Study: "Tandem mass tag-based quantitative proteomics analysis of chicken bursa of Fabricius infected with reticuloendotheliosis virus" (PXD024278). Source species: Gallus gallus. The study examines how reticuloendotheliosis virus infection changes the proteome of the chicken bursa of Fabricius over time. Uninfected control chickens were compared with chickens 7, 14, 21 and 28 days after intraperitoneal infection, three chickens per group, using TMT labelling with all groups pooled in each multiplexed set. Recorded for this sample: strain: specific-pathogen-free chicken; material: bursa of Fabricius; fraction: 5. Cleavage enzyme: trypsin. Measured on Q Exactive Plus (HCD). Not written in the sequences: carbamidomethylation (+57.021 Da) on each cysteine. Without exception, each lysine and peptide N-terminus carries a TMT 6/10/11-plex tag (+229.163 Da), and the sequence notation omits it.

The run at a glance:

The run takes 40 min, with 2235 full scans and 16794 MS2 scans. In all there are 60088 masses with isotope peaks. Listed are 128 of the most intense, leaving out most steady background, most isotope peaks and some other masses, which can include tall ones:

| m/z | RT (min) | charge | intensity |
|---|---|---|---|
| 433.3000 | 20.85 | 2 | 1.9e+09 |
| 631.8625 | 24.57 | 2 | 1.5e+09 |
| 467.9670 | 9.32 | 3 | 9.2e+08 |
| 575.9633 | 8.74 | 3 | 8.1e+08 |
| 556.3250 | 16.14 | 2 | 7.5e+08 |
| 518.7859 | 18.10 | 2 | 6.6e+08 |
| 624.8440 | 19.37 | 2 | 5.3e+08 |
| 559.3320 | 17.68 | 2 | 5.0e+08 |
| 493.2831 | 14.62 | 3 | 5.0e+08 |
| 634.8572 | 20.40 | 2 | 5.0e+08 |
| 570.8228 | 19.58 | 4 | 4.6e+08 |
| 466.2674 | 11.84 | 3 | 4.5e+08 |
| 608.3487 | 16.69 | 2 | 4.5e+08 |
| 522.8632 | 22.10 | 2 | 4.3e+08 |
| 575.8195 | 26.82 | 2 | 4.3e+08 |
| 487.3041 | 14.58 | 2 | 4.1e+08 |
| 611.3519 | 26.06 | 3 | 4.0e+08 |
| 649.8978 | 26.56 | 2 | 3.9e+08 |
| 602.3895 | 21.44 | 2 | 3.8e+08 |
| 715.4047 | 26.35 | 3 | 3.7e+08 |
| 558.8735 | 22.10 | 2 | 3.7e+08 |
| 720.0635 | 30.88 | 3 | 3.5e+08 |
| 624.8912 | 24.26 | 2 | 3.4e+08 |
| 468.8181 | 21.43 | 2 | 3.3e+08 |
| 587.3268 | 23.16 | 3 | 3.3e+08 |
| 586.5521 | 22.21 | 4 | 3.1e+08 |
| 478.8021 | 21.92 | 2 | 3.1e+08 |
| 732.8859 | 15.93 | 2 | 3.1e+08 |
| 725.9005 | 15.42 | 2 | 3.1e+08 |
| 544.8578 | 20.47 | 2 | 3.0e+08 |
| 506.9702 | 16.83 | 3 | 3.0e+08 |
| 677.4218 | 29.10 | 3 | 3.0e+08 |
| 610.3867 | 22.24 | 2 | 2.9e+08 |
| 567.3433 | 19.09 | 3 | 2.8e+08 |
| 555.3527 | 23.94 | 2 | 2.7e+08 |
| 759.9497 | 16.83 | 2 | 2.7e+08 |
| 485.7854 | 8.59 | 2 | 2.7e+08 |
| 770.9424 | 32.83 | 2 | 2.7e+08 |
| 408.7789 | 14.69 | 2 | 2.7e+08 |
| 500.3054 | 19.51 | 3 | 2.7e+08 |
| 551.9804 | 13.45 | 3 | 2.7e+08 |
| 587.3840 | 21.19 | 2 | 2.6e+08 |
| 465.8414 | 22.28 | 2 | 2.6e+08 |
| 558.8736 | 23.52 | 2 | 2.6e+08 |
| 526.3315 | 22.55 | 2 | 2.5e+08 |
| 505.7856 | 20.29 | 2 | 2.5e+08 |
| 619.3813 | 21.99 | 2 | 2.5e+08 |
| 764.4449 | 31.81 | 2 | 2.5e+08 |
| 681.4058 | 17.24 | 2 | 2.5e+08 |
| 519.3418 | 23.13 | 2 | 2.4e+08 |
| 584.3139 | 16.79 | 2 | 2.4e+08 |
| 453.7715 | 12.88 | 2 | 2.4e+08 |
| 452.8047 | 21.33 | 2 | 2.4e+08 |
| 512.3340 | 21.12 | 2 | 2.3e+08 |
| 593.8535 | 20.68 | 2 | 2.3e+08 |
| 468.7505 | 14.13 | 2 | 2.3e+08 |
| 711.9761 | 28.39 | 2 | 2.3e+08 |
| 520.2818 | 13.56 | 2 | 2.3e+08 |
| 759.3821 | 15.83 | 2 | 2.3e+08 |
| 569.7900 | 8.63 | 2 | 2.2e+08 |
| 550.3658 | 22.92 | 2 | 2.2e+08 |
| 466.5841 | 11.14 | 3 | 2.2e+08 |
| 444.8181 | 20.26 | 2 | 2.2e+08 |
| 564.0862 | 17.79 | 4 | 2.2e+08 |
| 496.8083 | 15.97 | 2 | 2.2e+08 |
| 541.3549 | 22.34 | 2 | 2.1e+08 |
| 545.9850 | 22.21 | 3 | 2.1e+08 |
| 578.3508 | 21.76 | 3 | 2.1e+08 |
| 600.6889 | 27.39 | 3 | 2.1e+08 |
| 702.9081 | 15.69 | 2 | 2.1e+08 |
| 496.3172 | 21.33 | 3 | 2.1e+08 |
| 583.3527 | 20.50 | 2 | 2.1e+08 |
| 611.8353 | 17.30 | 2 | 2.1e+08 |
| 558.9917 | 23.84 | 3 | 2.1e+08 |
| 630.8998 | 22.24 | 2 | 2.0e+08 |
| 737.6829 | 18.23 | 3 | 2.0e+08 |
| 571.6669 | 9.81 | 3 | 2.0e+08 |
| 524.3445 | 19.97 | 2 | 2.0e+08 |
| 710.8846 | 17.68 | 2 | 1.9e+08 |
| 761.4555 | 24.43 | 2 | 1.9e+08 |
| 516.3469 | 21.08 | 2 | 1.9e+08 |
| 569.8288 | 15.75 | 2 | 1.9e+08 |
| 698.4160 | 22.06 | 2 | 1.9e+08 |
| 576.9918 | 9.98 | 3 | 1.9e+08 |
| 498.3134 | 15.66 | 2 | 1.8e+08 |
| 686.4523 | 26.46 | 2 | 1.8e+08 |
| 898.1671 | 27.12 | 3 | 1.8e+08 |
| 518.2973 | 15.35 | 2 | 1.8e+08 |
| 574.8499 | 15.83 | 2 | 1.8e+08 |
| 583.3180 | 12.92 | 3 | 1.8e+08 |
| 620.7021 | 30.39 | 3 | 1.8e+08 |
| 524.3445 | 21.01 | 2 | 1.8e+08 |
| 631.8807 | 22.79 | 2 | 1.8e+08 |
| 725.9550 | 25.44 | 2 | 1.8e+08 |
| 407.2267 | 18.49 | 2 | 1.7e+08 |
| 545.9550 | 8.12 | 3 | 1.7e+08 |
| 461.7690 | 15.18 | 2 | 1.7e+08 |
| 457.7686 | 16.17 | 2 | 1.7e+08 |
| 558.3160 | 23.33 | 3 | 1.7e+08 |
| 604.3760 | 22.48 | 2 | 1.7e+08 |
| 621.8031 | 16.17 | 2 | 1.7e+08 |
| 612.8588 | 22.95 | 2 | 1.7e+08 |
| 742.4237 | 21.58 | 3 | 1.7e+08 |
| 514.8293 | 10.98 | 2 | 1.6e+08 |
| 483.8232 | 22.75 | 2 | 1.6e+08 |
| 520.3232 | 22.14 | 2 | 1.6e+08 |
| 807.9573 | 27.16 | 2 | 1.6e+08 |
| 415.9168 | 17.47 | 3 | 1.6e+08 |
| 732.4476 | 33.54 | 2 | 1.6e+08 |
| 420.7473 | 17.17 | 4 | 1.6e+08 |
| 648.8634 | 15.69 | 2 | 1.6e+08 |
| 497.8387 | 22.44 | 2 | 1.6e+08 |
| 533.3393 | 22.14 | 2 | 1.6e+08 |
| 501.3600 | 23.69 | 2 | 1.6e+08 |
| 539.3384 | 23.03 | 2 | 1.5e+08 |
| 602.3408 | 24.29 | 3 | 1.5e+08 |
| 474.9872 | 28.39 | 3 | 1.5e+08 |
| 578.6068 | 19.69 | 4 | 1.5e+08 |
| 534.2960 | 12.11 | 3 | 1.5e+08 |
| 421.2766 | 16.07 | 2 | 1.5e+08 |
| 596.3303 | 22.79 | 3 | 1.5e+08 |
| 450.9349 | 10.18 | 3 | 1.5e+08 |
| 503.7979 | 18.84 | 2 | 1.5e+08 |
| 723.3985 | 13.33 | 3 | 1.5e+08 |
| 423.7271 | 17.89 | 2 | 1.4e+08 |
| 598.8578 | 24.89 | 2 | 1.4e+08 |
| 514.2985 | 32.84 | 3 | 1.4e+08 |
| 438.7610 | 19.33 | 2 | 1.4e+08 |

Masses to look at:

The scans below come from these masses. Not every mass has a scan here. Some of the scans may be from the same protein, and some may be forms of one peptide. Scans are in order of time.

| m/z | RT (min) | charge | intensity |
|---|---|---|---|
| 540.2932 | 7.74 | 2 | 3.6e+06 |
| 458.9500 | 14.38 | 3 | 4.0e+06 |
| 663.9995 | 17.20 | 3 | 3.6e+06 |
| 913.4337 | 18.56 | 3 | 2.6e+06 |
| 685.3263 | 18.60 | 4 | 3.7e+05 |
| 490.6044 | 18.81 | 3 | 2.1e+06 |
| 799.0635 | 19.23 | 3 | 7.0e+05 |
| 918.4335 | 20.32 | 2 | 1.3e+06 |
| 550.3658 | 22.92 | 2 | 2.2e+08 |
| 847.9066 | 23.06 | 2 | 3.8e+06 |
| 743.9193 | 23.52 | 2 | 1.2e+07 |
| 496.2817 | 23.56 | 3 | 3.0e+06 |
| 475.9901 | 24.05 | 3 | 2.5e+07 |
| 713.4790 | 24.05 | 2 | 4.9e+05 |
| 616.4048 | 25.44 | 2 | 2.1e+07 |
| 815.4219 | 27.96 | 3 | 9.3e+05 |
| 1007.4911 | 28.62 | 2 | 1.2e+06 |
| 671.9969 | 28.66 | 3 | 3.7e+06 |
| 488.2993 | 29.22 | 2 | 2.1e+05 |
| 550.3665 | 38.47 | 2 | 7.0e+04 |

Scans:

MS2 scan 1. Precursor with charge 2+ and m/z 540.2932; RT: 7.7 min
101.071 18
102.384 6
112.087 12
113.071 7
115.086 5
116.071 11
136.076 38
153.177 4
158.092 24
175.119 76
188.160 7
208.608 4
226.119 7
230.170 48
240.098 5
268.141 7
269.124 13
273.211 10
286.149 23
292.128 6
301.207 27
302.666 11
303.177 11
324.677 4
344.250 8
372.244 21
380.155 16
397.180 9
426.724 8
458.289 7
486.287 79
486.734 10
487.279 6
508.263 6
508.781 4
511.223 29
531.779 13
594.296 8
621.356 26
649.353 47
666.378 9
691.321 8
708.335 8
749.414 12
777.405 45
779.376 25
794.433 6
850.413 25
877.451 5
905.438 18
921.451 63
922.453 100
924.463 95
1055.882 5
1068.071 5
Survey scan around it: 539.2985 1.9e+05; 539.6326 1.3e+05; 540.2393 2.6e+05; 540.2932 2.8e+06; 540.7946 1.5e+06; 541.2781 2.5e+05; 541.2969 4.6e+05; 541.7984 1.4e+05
Peak identities:
ion	m/z
y1	175.119
y2	303.177
y4	594.296
y5	708.335
y6	779.376
b1	301.207
b2	372.244
b3	486.287
b4	649.353
b5	777.405
y1-NH3	158.092
y2-NH3	286.149
y5-NH3	691.321
a1	273.211
a2	344.250
a3	458.289
a4	621.356
a5	749.414
prec-NH3++	531.779
internal-YQ	292.128
immonium Q	101.071
immonium R-NH3	112.087
immonium Y	136.076
intact tag	230.170
Interpretation: AANYQQR
Confidence in the match: 99%
Source protein: Syntaxin-7 (STX7, Q5ZMP2)

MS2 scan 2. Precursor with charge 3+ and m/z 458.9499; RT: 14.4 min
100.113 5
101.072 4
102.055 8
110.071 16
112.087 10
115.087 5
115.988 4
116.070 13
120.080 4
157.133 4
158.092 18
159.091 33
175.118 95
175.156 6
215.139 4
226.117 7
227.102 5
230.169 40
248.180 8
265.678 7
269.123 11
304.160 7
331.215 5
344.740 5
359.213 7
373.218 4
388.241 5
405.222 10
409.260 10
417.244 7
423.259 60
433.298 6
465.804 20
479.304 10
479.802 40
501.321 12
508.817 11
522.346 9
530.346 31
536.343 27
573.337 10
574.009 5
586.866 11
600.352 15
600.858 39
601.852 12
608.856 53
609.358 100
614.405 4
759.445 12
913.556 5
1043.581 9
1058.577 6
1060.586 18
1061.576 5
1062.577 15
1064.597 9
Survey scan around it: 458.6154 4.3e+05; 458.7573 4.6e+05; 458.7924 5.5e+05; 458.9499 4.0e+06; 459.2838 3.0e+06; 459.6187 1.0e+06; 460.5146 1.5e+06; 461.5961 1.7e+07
Peak identities:
ion	m/z
y1	175.118
y2	304.160
y3	417.244
y6++	508.817
b1	359.213
b3++	423.259
b4++	479.802
b5++	536.343
b6++	600.858
y1-NH3	158.092
a1	331.215
immonium E	102.055
immonium R-NH3	112.087
intact tag	230.169
Interpretation: EKEILER
Confidence in the match: 35%
Could also be: EKELLER (25%)
Source protein: Coiled-coil domain containing 186 (CCDC186, A0A8V0ZN75), if the peptide is right

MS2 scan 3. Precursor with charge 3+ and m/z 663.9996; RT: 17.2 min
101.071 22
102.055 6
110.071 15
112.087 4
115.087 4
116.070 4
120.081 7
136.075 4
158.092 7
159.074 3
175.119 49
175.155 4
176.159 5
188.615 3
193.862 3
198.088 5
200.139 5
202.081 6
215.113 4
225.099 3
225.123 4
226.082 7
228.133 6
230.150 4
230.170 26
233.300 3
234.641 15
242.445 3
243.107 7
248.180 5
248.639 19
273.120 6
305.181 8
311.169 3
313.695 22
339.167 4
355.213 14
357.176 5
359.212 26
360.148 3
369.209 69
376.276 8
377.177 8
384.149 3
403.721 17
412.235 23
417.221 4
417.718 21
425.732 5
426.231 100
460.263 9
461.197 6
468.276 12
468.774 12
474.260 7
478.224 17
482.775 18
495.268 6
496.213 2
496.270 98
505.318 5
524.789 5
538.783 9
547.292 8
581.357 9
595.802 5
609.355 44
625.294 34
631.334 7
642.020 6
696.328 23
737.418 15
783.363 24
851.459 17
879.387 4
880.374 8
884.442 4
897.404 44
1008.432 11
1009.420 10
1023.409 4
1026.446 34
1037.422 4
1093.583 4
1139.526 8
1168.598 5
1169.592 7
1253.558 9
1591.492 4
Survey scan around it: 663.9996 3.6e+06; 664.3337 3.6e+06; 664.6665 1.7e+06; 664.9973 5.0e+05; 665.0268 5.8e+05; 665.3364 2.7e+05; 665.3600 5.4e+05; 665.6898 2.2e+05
Peak identities:
ion	m/z
y1	175.119
y3	377.177
y4	478.224
y5	625.294
y6	696.328
y7	783.363
y8	897.404
y9	1026.446
y10	1139.526
b1	359.212
b2	496.270
b2++	248.639
b3	609.355
b3++	305.181
b4	737.418
b4++	369.209
b5	851.459
b5++	426.231
b6++	482.775
b7	1093.583
b7++	547.292
y1-NH3	158.092
y2-NH3	273.120
y3-NH3	360.148
y4-NH3	461.197
y8-H2O	879.387
y8-NH3	880.374
y9-H2O	1008.432
y9-NH3	1009.420
b5-H2O++	417.221
b5-NH3++	417.718
b6-NH3++	474.260
b7-NH3++	538.783
b8-NH3++	595.802
a2	468.276
a3	581.357
internal-SA	159.074
internal-NL-CO	200.139
internal-NS	202.081
internal-QN-CO	215.113
internal-NL	228.133
internal-QN	243.107
internal-NLE-H2O	339.167
internal-NLE	357.176
immonium Q	101.071
immonium E	102.055
immonium H	110.071
immonium R-NH3	112.087
immonium F	120.081
intact tag	230.170
Interpretation: EHLQNLENSAFTSDR
Confidence in the match: 99%
Source protein: Ubiquitin carboxyl-terminal hydrolase (USP3, A0A8V1A1U7)

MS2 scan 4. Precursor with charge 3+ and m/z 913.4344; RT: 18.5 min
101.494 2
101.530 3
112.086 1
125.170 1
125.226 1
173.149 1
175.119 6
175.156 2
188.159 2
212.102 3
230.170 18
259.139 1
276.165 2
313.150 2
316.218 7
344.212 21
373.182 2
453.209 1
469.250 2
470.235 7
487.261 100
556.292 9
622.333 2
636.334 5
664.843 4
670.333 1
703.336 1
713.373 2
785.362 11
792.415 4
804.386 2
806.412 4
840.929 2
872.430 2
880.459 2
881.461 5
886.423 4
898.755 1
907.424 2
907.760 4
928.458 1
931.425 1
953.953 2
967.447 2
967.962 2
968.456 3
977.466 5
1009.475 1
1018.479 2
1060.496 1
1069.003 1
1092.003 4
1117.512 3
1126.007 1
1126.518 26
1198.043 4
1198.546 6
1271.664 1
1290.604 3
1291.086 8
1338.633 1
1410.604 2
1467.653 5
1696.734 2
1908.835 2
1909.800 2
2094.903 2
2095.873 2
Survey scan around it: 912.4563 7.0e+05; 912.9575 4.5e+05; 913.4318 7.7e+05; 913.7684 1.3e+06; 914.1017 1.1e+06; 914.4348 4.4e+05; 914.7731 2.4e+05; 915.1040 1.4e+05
Peak identities:
ion	m/z
y1	175.119
y2	276.165
y4	487.261
y6	703.336
y7	804.386
y8	967.447
y11	1410.604
y14++	977.466
y16++	1092.003
y18++	1198.043
b1	344.212
b3	556.292
b4	670.333
b5	785.362
b7	1271.664
b7++	636.334
b8++	664.843
b9++	713.373
b10++	806.412
b11++	886.423
b12++	967.962
b13++	1018.479
b14++	1069.003
b15++	1126.518
y2-NH3	259.139
y3-NH3	373.182
y4-H2O	469.250
y4-NH3	470.235
y14-H2O++	968.456
b13-H2O++	1009.475
b14-NH3++	1060.496
b15-H2O++	1117.512
a1	316.218
prec-H2O+++	907.424
prec-NH3+++	907.760
internal-PN	212.102
internal-PNT	313.150
internal-PDNDEK	928.458
immonium R-NH3	112.086
intact tag	230.170
y18++ isotope	1198.546
Interpretation: NPDNDEKGPWCYTTDPNTR
Confidence in the match: 99%
Source protein: Plasminogen (PLG, F1NWX6)

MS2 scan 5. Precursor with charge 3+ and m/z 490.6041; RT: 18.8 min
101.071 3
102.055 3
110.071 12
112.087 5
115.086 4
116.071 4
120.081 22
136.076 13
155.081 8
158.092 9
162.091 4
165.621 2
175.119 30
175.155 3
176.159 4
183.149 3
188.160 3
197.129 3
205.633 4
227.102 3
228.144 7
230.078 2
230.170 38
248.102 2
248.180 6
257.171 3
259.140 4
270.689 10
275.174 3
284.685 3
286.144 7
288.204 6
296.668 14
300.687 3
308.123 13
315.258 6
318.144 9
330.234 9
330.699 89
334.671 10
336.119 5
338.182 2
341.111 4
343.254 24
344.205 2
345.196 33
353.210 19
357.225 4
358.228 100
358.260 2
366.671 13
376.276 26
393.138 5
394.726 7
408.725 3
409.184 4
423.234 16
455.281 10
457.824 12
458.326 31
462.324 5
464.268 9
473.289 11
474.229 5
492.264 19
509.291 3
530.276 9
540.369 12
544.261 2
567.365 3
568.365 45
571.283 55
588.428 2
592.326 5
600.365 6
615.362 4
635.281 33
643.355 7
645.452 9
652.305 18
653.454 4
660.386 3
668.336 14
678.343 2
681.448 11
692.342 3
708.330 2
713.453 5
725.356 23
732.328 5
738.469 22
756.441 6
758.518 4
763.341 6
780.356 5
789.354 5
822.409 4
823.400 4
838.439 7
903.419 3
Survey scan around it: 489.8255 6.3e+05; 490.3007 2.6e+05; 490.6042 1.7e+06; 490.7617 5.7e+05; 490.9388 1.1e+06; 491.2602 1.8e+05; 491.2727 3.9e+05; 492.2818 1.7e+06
Peak identities:
ion	m/z
y1	175.119
y3	409.184
y5	635.281
y5++	318.144
y6	732.328
y6++	366.671
y7	789.354
b1	358.228
b2	455.281
b3	568.365
b4	681.448
b5	738.469
y1-NH3	158.092
y4-CH4SO	474.229
y5-CH4SO	571.283
y5-CH4SO++	286.144
y6-CH4SO	668.336
y6-CH4SO++	334.671
y7-CH4SO	725.356
y8-CH4SO	838.439
a1	330.234
a3	540.369
a4	653.454
immonium Q	101.071
immonium E	102.055
immonium R-NH3	112.087
intact tag	230.170
Interpretation: QPLLGPPESM(+15.99)R
Confidence in the match: 99%
Source protein: Eukaryotic translation initiation factor 3 subunit C N-terminal domain-containing protein (A0A8V0X4N2)

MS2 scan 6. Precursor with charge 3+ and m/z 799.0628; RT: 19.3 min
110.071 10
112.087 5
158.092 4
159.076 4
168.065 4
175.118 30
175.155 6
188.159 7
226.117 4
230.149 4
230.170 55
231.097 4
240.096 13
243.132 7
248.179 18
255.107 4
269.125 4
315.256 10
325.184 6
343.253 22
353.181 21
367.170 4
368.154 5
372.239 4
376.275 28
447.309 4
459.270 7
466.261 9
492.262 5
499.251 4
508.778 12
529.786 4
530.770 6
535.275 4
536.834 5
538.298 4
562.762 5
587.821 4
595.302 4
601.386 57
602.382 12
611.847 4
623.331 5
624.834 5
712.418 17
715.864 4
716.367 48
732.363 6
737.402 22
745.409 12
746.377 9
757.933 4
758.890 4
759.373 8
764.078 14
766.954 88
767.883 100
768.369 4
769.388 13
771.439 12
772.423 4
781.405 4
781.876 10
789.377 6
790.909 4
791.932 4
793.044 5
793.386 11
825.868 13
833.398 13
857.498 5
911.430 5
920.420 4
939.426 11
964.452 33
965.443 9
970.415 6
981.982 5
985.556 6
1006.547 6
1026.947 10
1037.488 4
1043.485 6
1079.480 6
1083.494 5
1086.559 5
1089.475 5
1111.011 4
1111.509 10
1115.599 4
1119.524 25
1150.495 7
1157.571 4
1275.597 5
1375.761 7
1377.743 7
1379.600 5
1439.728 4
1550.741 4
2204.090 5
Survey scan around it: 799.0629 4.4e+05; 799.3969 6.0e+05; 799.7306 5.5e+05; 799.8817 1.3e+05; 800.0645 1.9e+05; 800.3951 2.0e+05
Peak identities:
ion	m/z
y1	175.118
y8	746.377
y9	833.398
y10	964.452
y11	1079.480
y12	1150.495
y15	1379.600
y17++	825.868
y20++	970.415
y21++	1026.947
b1	343.253
b5	745.409
b7++	508.778
b9++	587.821
b10++	623.331
b12++	716.367
b13++	781.876
b18++	939.426
b21++	1111.011
y1-NH3	158.092
b8-NH3	1086.559
b9-NH3	1157.571
b20-H2O++	1037.488
a1	315.256
prec-H2O+++	793.044
prec-NH3+++	793.386
immonium R-NH3	112.087
intact tag	230.170
Interpretation: LLSSDRDSAAADMSGGGGLTER
Confidence in the match: 99%
Source protein: Coiled-coil domain containing 186 (CCDC186, A0A8V0ZN75)

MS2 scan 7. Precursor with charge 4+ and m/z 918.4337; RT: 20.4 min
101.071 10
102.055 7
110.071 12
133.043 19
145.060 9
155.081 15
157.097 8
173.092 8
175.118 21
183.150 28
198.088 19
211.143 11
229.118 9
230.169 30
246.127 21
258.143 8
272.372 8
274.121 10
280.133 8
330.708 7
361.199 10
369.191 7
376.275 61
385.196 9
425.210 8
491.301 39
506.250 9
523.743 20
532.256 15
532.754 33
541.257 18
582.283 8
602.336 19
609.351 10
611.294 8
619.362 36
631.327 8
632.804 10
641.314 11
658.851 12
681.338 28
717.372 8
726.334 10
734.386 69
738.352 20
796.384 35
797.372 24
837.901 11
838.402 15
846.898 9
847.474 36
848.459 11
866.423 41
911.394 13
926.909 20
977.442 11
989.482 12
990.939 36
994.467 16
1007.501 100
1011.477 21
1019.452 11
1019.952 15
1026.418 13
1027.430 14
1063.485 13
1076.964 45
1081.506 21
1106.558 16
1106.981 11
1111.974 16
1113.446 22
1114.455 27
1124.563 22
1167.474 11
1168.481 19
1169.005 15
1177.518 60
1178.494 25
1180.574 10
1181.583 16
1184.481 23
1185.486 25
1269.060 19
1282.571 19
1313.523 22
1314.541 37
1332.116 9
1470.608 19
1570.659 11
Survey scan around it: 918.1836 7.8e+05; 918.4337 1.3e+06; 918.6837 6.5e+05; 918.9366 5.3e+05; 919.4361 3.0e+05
Peak identities:
ion	m/z
y1	376.275
y2	491.301
y3	619.362
y4	734.386
y5	847.474
y6	1007.501
y7	1106.558
y9++	658.851
y16++	989.482
b3	609.351
b4++	385.196
b7	1011.477
b7++	506.250
b8	1124.563
b9++	631.327
b13++	796.384
b14++	846.898
b15++	926.909
b16++	990.939
b17++	1019.452
b18++	1076.964
b21++	1177.518
b23++	1282.571
b24++	1332.116
y3-NH3	602.336
y4-NH3	717.372
b7-NH3	994.467
b14-H2O++	837.901
b14-NH3++	838.402
b19-NH3++	1111.974
b21-H2O++	1168.481
b21-NH3++	1169.005
internal-SG	145.060
internal-GP	155.081
internal-PL-CO	183.150
internal-PL	211.143
internal-LD	229.118
internal-LC-CO	246.127
internal-LC	274.121
immonium Q	101.071
immonium E	102.055
immonium H	110.071
immonium C(cam)	133.043
intact tag	230.169
b17++ isotope	1019.952
Interpretation: HELCAGNIHGGTDTCQGDSGGPLVCLDQDK with an M+1 precursor
Confidence in the match: 99%
Source protein: Plasminogen (PLG, F1NWX6)

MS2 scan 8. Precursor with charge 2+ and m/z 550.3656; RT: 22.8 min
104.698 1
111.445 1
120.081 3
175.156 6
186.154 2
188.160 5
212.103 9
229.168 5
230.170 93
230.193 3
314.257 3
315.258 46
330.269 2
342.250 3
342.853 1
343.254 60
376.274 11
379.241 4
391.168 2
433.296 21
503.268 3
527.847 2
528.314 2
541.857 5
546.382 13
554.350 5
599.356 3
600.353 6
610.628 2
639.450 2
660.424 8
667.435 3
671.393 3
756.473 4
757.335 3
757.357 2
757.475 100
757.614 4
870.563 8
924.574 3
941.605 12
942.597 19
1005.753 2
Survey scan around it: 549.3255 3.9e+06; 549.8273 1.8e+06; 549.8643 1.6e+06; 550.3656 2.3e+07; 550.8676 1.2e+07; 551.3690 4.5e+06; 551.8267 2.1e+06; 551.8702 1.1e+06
Peak identities: -
Interpretation: no confident match

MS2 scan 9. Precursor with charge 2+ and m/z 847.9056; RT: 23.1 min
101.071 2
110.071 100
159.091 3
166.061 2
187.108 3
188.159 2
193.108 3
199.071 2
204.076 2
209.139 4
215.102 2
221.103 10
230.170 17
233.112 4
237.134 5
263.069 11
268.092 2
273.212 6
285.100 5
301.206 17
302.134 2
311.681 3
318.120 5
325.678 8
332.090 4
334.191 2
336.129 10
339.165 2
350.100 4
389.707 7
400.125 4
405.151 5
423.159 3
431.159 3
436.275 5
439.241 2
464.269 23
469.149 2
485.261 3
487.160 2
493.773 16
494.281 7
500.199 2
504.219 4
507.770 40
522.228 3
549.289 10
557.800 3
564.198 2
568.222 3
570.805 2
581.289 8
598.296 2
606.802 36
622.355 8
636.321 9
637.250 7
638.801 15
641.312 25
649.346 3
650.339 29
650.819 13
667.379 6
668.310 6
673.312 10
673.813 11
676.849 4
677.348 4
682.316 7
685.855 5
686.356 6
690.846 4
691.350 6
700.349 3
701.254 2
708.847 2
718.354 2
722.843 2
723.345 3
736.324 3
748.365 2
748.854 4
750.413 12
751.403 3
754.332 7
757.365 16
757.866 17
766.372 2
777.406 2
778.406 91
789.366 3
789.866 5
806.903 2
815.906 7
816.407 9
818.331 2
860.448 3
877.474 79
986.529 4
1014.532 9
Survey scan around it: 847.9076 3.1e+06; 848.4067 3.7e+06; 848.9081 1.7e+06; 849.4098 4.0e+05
Peak identities: -
Interpretation: unassigned

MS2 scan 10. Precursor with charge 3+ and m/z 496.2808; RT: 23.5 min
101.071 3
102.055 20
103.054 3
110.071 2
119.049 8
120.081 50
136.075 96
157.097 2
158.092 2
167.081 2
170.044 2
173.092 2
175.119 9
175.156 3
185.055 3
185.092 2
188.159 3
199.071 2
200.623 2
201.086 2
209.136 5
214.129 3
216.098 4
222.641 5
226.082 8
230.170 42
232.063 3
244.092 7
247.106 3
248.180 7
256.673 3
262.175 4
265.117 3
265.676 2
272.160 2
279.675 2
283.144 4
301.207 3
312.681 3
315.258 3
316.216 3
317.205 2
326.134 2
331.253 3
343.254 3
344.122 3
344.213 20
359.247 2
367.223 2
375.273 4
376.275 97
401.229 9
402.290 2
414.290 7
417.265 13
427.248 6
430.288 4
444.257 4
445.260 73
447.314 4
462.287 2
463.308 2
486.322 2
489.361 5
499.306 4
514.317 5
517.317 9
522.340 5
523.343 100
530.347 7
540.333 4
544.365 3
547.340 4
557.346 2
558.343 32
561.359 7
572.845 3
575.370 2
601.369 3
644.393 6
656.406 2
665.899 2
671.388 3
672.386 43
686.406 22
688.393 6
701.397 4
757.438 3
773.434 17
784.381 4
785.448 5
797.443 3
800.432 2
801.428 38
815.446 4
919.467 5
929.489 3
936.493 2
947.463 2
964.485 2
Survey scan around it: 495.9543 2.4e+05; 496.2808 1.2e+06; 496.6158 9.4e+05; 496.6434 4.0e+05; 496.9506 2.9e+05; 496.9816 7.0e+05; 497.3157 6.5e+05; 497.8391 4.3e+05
Peak identities:
ion	m/z
y1	376.275
y2	523.343
y2++	262.175
y3	686.406
y4	815.446
y5	929.489
b1	344.213
b2	445.260
b3	558.343
b4	672.386
b5	801.428
b6	964.485
y1-NH3	359.247
y4-H2O	797.443
b2-H2O	427.248
b3-H2O	540.333
b6-NH3	947.463
a1	316.216
a2	417.265
a3	530.347
a4	644.393
a5	773.434
a6	936.493
internal-NE-CO	216.098
internal-NE-H2O	226.082
internal-NE	244.092
immonium E	102.055
immonium F	120.081
immonium Y	136.075
intact tag	230.170
Interpretation: NTLNEYFK
Confidence in the match: 99%
Source protein: Nuclear RNA export factor 1 (NXF1, A0A8V0X1Y3)

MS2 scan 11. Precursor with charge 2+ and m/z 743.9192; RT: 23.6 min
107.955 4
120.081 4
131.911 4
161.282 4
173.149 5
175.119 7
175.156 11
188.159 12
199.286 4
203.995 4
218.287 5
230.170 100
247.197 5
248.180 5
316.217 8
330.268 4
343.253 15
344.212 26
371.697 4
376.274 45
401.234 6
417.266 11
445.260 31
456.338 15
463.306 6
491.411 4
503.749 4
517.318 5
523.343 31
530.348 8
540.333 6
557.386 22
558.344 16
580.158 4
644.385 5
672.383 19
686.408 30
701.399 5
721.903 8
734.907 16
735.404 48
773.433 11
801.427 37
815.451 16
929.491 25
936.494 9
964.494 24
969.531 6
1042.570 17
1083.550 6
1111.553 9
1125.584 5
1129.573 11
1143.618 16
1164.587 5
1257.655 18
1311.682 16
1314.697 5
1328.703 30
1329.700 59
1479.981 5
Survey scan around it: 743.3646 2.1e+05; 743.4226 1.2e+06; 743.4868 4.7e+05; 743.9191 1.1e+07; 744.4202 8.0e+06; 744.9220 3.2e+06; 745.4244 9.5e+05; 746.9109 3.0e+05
The same neutral mass as scan 10, in a different charge state and at about the same time. The peaks in common include scan 10's b4, b5, b6, y1, y2, y3, y4 and y5.
Peak identities:
ion	m/z
y1	376.274
y2	523.343
y3	686.408
y4	815.451
y5	929.491
y6	1042.570
y7	1143.618
b1	344.212
b2	445.260
b3	558.344
b4	672.383
b5	801.427
b6	964.494
b7	1111.553
b3-H2O	540.333
a1	316.217
a2	417.266
a3	530.348
a5	773.433
a6	936.494
prec-H2O++	734.907
prec-NH3++	735.404
immonium F	120.081
intact tag	230.170
Interpretation: NTLNEYFK
Confidence in the match: 99%
Source protein: Nuclear RNA export factor 1 (NXF1, A0A8V0X1Y3)

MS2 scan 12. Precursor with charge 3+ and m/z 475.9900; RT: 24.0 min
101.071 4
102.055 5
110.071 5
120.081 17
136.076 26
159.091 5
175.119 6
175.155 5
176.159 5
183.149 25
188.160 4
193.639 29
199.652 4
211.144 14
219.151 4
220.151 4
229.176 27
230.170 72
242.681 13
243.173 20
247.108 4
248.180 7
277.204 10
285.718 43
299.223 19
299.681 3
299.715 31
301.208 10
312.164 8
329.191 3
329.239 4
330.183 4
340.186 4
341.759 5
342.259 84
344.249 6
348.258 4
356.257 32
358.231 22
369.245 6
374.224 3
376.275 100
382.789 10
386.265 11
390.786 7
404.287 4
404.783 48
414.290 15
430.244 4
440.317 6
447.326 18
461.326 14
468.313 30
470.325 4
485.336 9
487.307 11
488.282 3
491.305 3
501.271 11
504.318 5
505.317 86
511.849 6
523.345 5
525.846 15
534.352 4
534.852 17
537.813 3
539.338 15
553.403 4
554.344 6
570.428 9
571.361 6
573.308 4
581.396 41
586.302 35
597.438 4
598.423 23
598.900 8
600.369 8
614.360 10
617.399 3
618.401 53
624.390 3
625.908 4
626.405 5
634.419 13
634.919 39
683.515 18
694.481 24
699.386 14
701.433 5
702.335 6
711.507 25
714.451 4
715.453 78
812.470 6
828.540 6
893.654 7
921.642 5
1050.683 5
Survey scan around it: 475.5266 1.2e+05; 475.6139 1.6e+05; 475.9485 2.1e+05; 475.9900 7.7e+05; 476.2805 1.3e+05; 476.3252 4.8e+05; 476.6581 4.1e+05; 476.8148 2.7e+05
Peak identities:
ion	m/z
y1	376.275
y2	505.317
y3	618.401
y4	715.453
y4++	358.231
y5	828.540
b1++	193.639
b2	485.336
b2++	243.173
b3	598.423
b3++	299.715
b4	711.507
b4++	356.257
b5++	404.783
b6	921.642
b6++	461.326
b7	1050.683
b7++	525.846
y2-H2O	487.307
y7-H2O++	511.849
b2-NH3	468.313
b3-NH3	581.396
b4-NH3	694.481
a3	570.428
a4	683.515
a6	893.654
internal-LP-CO	183.149
internal-LP	211.144
internal-PLE	340.186
immonium E	102.055
intact tag	230.170
Interpretation: RVILPLEK
Confidence in the match: 99%
Source protein: H/ACA ribonucleoprotein complex subunit DKC1 (DKC1, Q5ZJH9)

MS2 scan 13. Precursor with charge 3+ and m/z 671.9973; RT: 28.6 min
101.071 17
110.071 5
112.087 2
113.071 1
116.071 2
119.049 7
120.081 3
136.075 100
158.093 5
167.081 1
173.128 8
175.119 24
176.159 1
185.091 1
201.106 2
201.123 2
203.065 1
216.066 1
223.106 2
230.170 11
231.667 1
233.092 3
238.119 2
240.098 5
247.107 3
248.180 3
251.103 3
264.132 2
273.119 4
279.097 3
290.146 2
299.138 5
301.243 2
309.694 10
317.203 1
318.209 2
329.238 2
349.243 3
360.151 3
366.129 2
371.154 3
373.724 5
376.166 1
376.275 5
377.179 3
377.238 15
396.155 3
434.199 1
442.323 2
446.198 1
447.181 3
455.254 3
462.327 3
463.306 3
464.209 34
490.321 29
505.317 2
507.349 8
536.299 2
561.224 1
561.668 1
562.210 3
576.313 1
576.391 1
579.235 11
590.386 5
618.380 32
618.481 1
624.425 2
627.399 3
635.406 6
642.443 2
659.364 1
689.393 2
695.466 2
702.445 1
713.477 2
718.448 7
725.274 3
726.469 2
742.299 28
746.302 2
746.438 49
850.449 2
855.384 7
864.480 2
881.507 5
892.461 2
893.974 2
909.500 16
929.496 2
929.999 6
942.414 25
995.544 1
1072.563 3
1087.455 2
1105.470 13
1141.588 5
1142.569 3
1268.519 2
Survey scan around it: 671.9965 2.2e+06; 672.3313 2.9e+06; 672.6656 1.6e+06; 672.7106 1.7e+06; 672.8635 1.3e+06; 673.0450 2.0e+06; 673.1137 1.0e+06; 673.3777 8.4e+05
Peak identities:
ion	m/z
y1	175.119
y2	290.146
y3	377.179
y4	464.209
y5	579.235
y6	742.299
y7	855.384
y8	942.414
y9	1105.470
b1	377.238
b2	490.321
b3	618.380
b4	746.438
b5	909.500
b6	1072.563
y1-NH3	158.093
y2-NH3	273.119
y3-NH3	360.151
y4-H2O	446.198
y4-NH3	447.181
y5-H2O	561.224
y5-NH3	562.210
y6-NH3	725.274
b7-H2O	1141.588
b7-NH3	1142.569
a1	349.243
a2	462.327
a3	590.386
a5	881.507
internal-SI-CO	173.128
internal-SI	201.123
internal-DS	203.065
internal-YS-CO	223.106
internal-YS-H2O	233.092
internal-YS	251.103
internal-YD	279.097
internal-YDS	366.129
immonium Q	101.071
immonium R-NH3	112.087
immonium F	120.081
immonium Y	136.075
intact tag	230.170
Interpretation: FLQQYYSIYDSSDR
Confidence in the match: 99%
Source protein: Nuclear RNA export factor 1 (NXF1, A0A8V0X1Y3)

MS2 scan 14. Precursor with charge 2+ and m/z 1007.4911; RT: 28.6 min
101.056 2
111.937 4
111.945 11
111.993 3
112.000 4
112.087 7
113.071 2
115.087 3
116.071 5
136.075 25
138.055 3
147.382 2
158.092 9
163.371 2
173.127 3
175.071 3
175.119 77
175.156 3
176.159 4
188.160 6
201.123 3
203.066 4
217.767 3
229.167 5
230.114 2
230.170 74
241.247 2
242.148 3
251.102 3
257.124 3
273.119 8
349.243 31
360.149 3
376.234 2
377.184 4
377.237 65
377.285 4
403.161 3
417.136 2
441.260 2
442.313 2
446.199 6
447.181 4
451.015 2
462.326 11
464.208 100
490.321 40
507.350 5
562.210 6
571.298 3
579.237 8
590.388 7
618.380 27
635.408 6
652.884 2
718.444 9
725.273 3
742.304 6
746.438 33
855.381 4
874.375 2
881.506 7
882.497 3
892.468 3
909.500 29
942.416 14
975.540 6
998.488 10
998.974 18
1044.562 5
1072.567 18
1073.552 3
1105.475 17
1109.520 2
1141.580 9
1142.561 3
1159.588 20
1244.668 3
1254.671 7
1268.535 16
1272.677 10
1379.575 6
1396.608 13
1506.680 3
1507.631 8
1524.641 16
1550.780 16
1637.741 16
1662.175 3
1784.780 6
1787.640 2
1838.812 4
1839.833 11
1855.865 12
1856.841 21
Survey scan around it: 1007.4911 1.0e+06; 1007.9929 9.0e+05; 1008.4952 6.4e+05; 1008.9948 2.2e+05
Same neutral mass as scan 13, in a different charge state and at about the same time. Shared peaks include scan 13's b6, y1, y4, y5, y6, y7, y8 and y9.
Peak identities:
ion	m/z
y1	175.119
y4	464.208
y5	579.237
y6	742.304
y7	855.381
y8	942.416
y9	1105.475
y10	1268.535
y11	1396.608
y12	1524.641
y13	1637.741
b1	377.237
b2	490.321
b3	618.380
b4	746.438
b5	909.500
b6	1072.567
b7	1159.588
b8	1272.677
b10	1550.780
y1-NH3	158.092
y2-NH3	273.119
y3-NH3	360.149
y4-H2O	446.199
y4-NH3	447.181
y5-NH3	562.210
y6-NH3	725.273
y11-NH3	1379.575
y12-NH3	1507.631
b5-NH3	892.468
b7-H2O	1141.580
b7-NH3	1142.561
b8-H2O	1254.671
a1	349.243
a2	462.326
a3	590.388
a4	718.444
a5	881.506
a6	1044.562
prec-H2O++	998.488
prec-NH3++	998.974
internal-SI-CO	173.127
internal-SS	175.071
internal-SI	201.123
internal-DS	203.066
internal-LQ	242.148
internal-YS	251.102
internal-QQ	257.124
immonium R-NH3	112.087
immonium Y	136.075
intact tag	230.170
Interpretation: FLQQYYSIYDSSDR
Confidence in the match: 99%
Source protein: Nuclear RNA export factor 1 (NXF1, A0A8V0X1Y3)

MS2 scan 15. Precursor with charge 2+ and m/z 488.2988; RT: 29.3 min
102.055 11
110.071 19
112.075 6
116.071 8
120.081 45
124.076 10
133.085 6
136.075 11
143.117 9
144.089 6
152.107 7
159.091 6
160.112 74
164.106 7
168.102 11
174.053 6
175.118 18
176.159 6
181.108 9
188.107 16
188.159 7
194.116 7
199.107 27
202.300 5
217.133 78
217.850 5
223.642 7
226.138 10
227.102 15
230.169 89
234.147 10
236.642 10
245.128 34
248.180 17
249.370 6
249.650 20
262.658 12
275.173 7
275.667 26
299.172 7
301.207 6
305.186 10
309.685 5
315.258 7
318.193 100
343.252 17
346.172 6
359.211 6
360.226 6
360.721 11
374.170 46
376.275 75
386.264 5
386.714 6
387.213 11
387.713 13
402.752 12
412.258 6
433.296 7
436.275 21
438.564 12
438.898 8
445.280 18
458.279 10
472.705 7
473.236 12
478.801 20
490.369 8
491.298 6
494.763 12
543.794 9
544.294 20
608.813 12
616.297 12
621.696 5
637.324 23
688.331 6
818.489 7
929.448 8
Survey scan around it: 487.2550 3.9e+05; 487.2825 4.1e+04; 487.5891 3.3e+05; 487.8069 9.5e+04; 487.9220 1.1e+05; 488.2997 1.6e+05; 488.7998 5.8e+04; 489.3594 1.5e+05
Peak identities: -
Interpretation: unidentified

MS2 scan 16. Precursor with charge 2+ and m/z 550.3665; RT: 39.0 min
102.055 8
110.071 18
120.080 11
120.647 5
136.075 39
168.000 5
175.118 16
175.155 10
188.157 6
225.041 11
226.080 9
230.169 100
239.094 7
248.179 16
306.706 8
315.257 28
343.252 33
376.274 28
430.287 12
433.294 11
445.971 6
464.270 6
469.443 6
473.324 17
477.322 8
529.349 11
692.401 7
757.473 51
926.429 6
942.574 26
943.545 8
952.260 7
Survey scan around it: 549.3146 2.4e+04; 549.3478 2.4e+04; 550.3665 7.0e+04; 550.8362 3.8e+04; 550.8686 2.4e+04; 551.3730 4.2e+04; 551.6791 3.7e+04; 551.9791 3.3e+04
Peak identities:
ion	m/z
y1	376.274
y2	433.294
y6	757.473
b1	343.252
a1	315.257
intact tag	230.169
Interpretation: IGPIGGK
Confidence in the match: 90%
Source protein: Collectin-10 (COLEC10, Q2LK95)

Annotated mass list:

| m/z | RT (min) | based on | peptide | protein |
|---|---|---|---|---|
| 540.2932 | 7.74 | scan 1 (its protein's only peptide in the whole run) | AANYQQR | STX7 (rests on one peptide) |
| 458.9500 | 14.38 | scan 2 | EKEILER (only a guess) | CCDC186, if the peptide is right |
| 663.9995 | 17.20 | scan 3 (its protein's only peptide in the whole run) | EHLQNLENSAFTSDR | USP3 (rests on one peptide) |
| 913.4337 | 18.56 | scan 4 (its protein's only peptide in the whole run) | NPDNDEKGPWCYTTDPNTR | PLG (rests on one peptide) |
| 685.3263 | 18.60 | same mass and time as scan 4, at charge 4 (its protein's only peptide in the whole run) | NPDNDEKGPWCYTTDPNTR | PLG (rests on one peptide) |
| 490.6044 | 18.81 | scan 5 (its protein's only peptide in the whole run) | QPLLGPPESM(+15.99)R | Eukaryotic translation initiation factor 3 subunit C N-terminal domain-containing protein (A0A8V0X4N2) (rests on one peptide) |
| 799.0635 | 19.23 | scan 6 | LLSSDRDSAAADMSGGGGLTER | CCDC186 |
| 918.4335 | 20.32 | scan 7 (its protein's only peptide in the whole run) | HELCAGNIHGGTDTCQGDSGGPLVCLDQDK with an M+1 precursor | PLG (rests on one peptide) |
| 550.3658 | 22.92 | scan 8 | unlabelled | - |
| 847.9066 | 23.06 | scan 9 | unlabelled | - |
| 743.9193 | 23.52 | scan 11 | NTLNEYFK | NXF1 |
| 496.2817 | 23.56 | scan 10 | NTLNEYFK | NXF1 |
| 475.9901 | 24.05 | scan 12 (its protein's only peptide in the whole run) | RVILPLEK | DKC1 (rests on one peptide) |
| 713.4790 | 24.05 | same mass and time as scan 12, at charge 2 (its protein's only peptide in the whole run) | RVILPLEK | DKC1 (rests on one peptide) |
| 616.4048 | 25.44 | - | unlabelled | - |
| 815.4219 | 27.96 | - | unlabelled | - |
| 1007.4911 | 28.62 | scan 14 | FLQQYYSIYDSSDR | NXF1 |
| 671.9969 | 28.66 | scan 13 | FLQQYYSIYDSSDR | NXF1 |
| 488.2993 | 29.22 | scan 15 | unlabelled | - |
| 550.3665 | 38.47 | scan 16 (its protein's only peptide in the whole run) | IGPIGGK | COLEC10 (rests on one peptide) |

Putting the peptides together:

- Scans 4 and 7: 2 peptides of Plasminogen (PLG, F1NWX6). These scans cover residues 154-172 and 734-763 of its 802 residues.
- Scans 10, 11, 13 and 14: 2 peptides of Nuclear RNA export factor 1 (NXF1, A0A8V0X1Y3). These scans cover residues 510-523 and 550-557 of its 739 residues.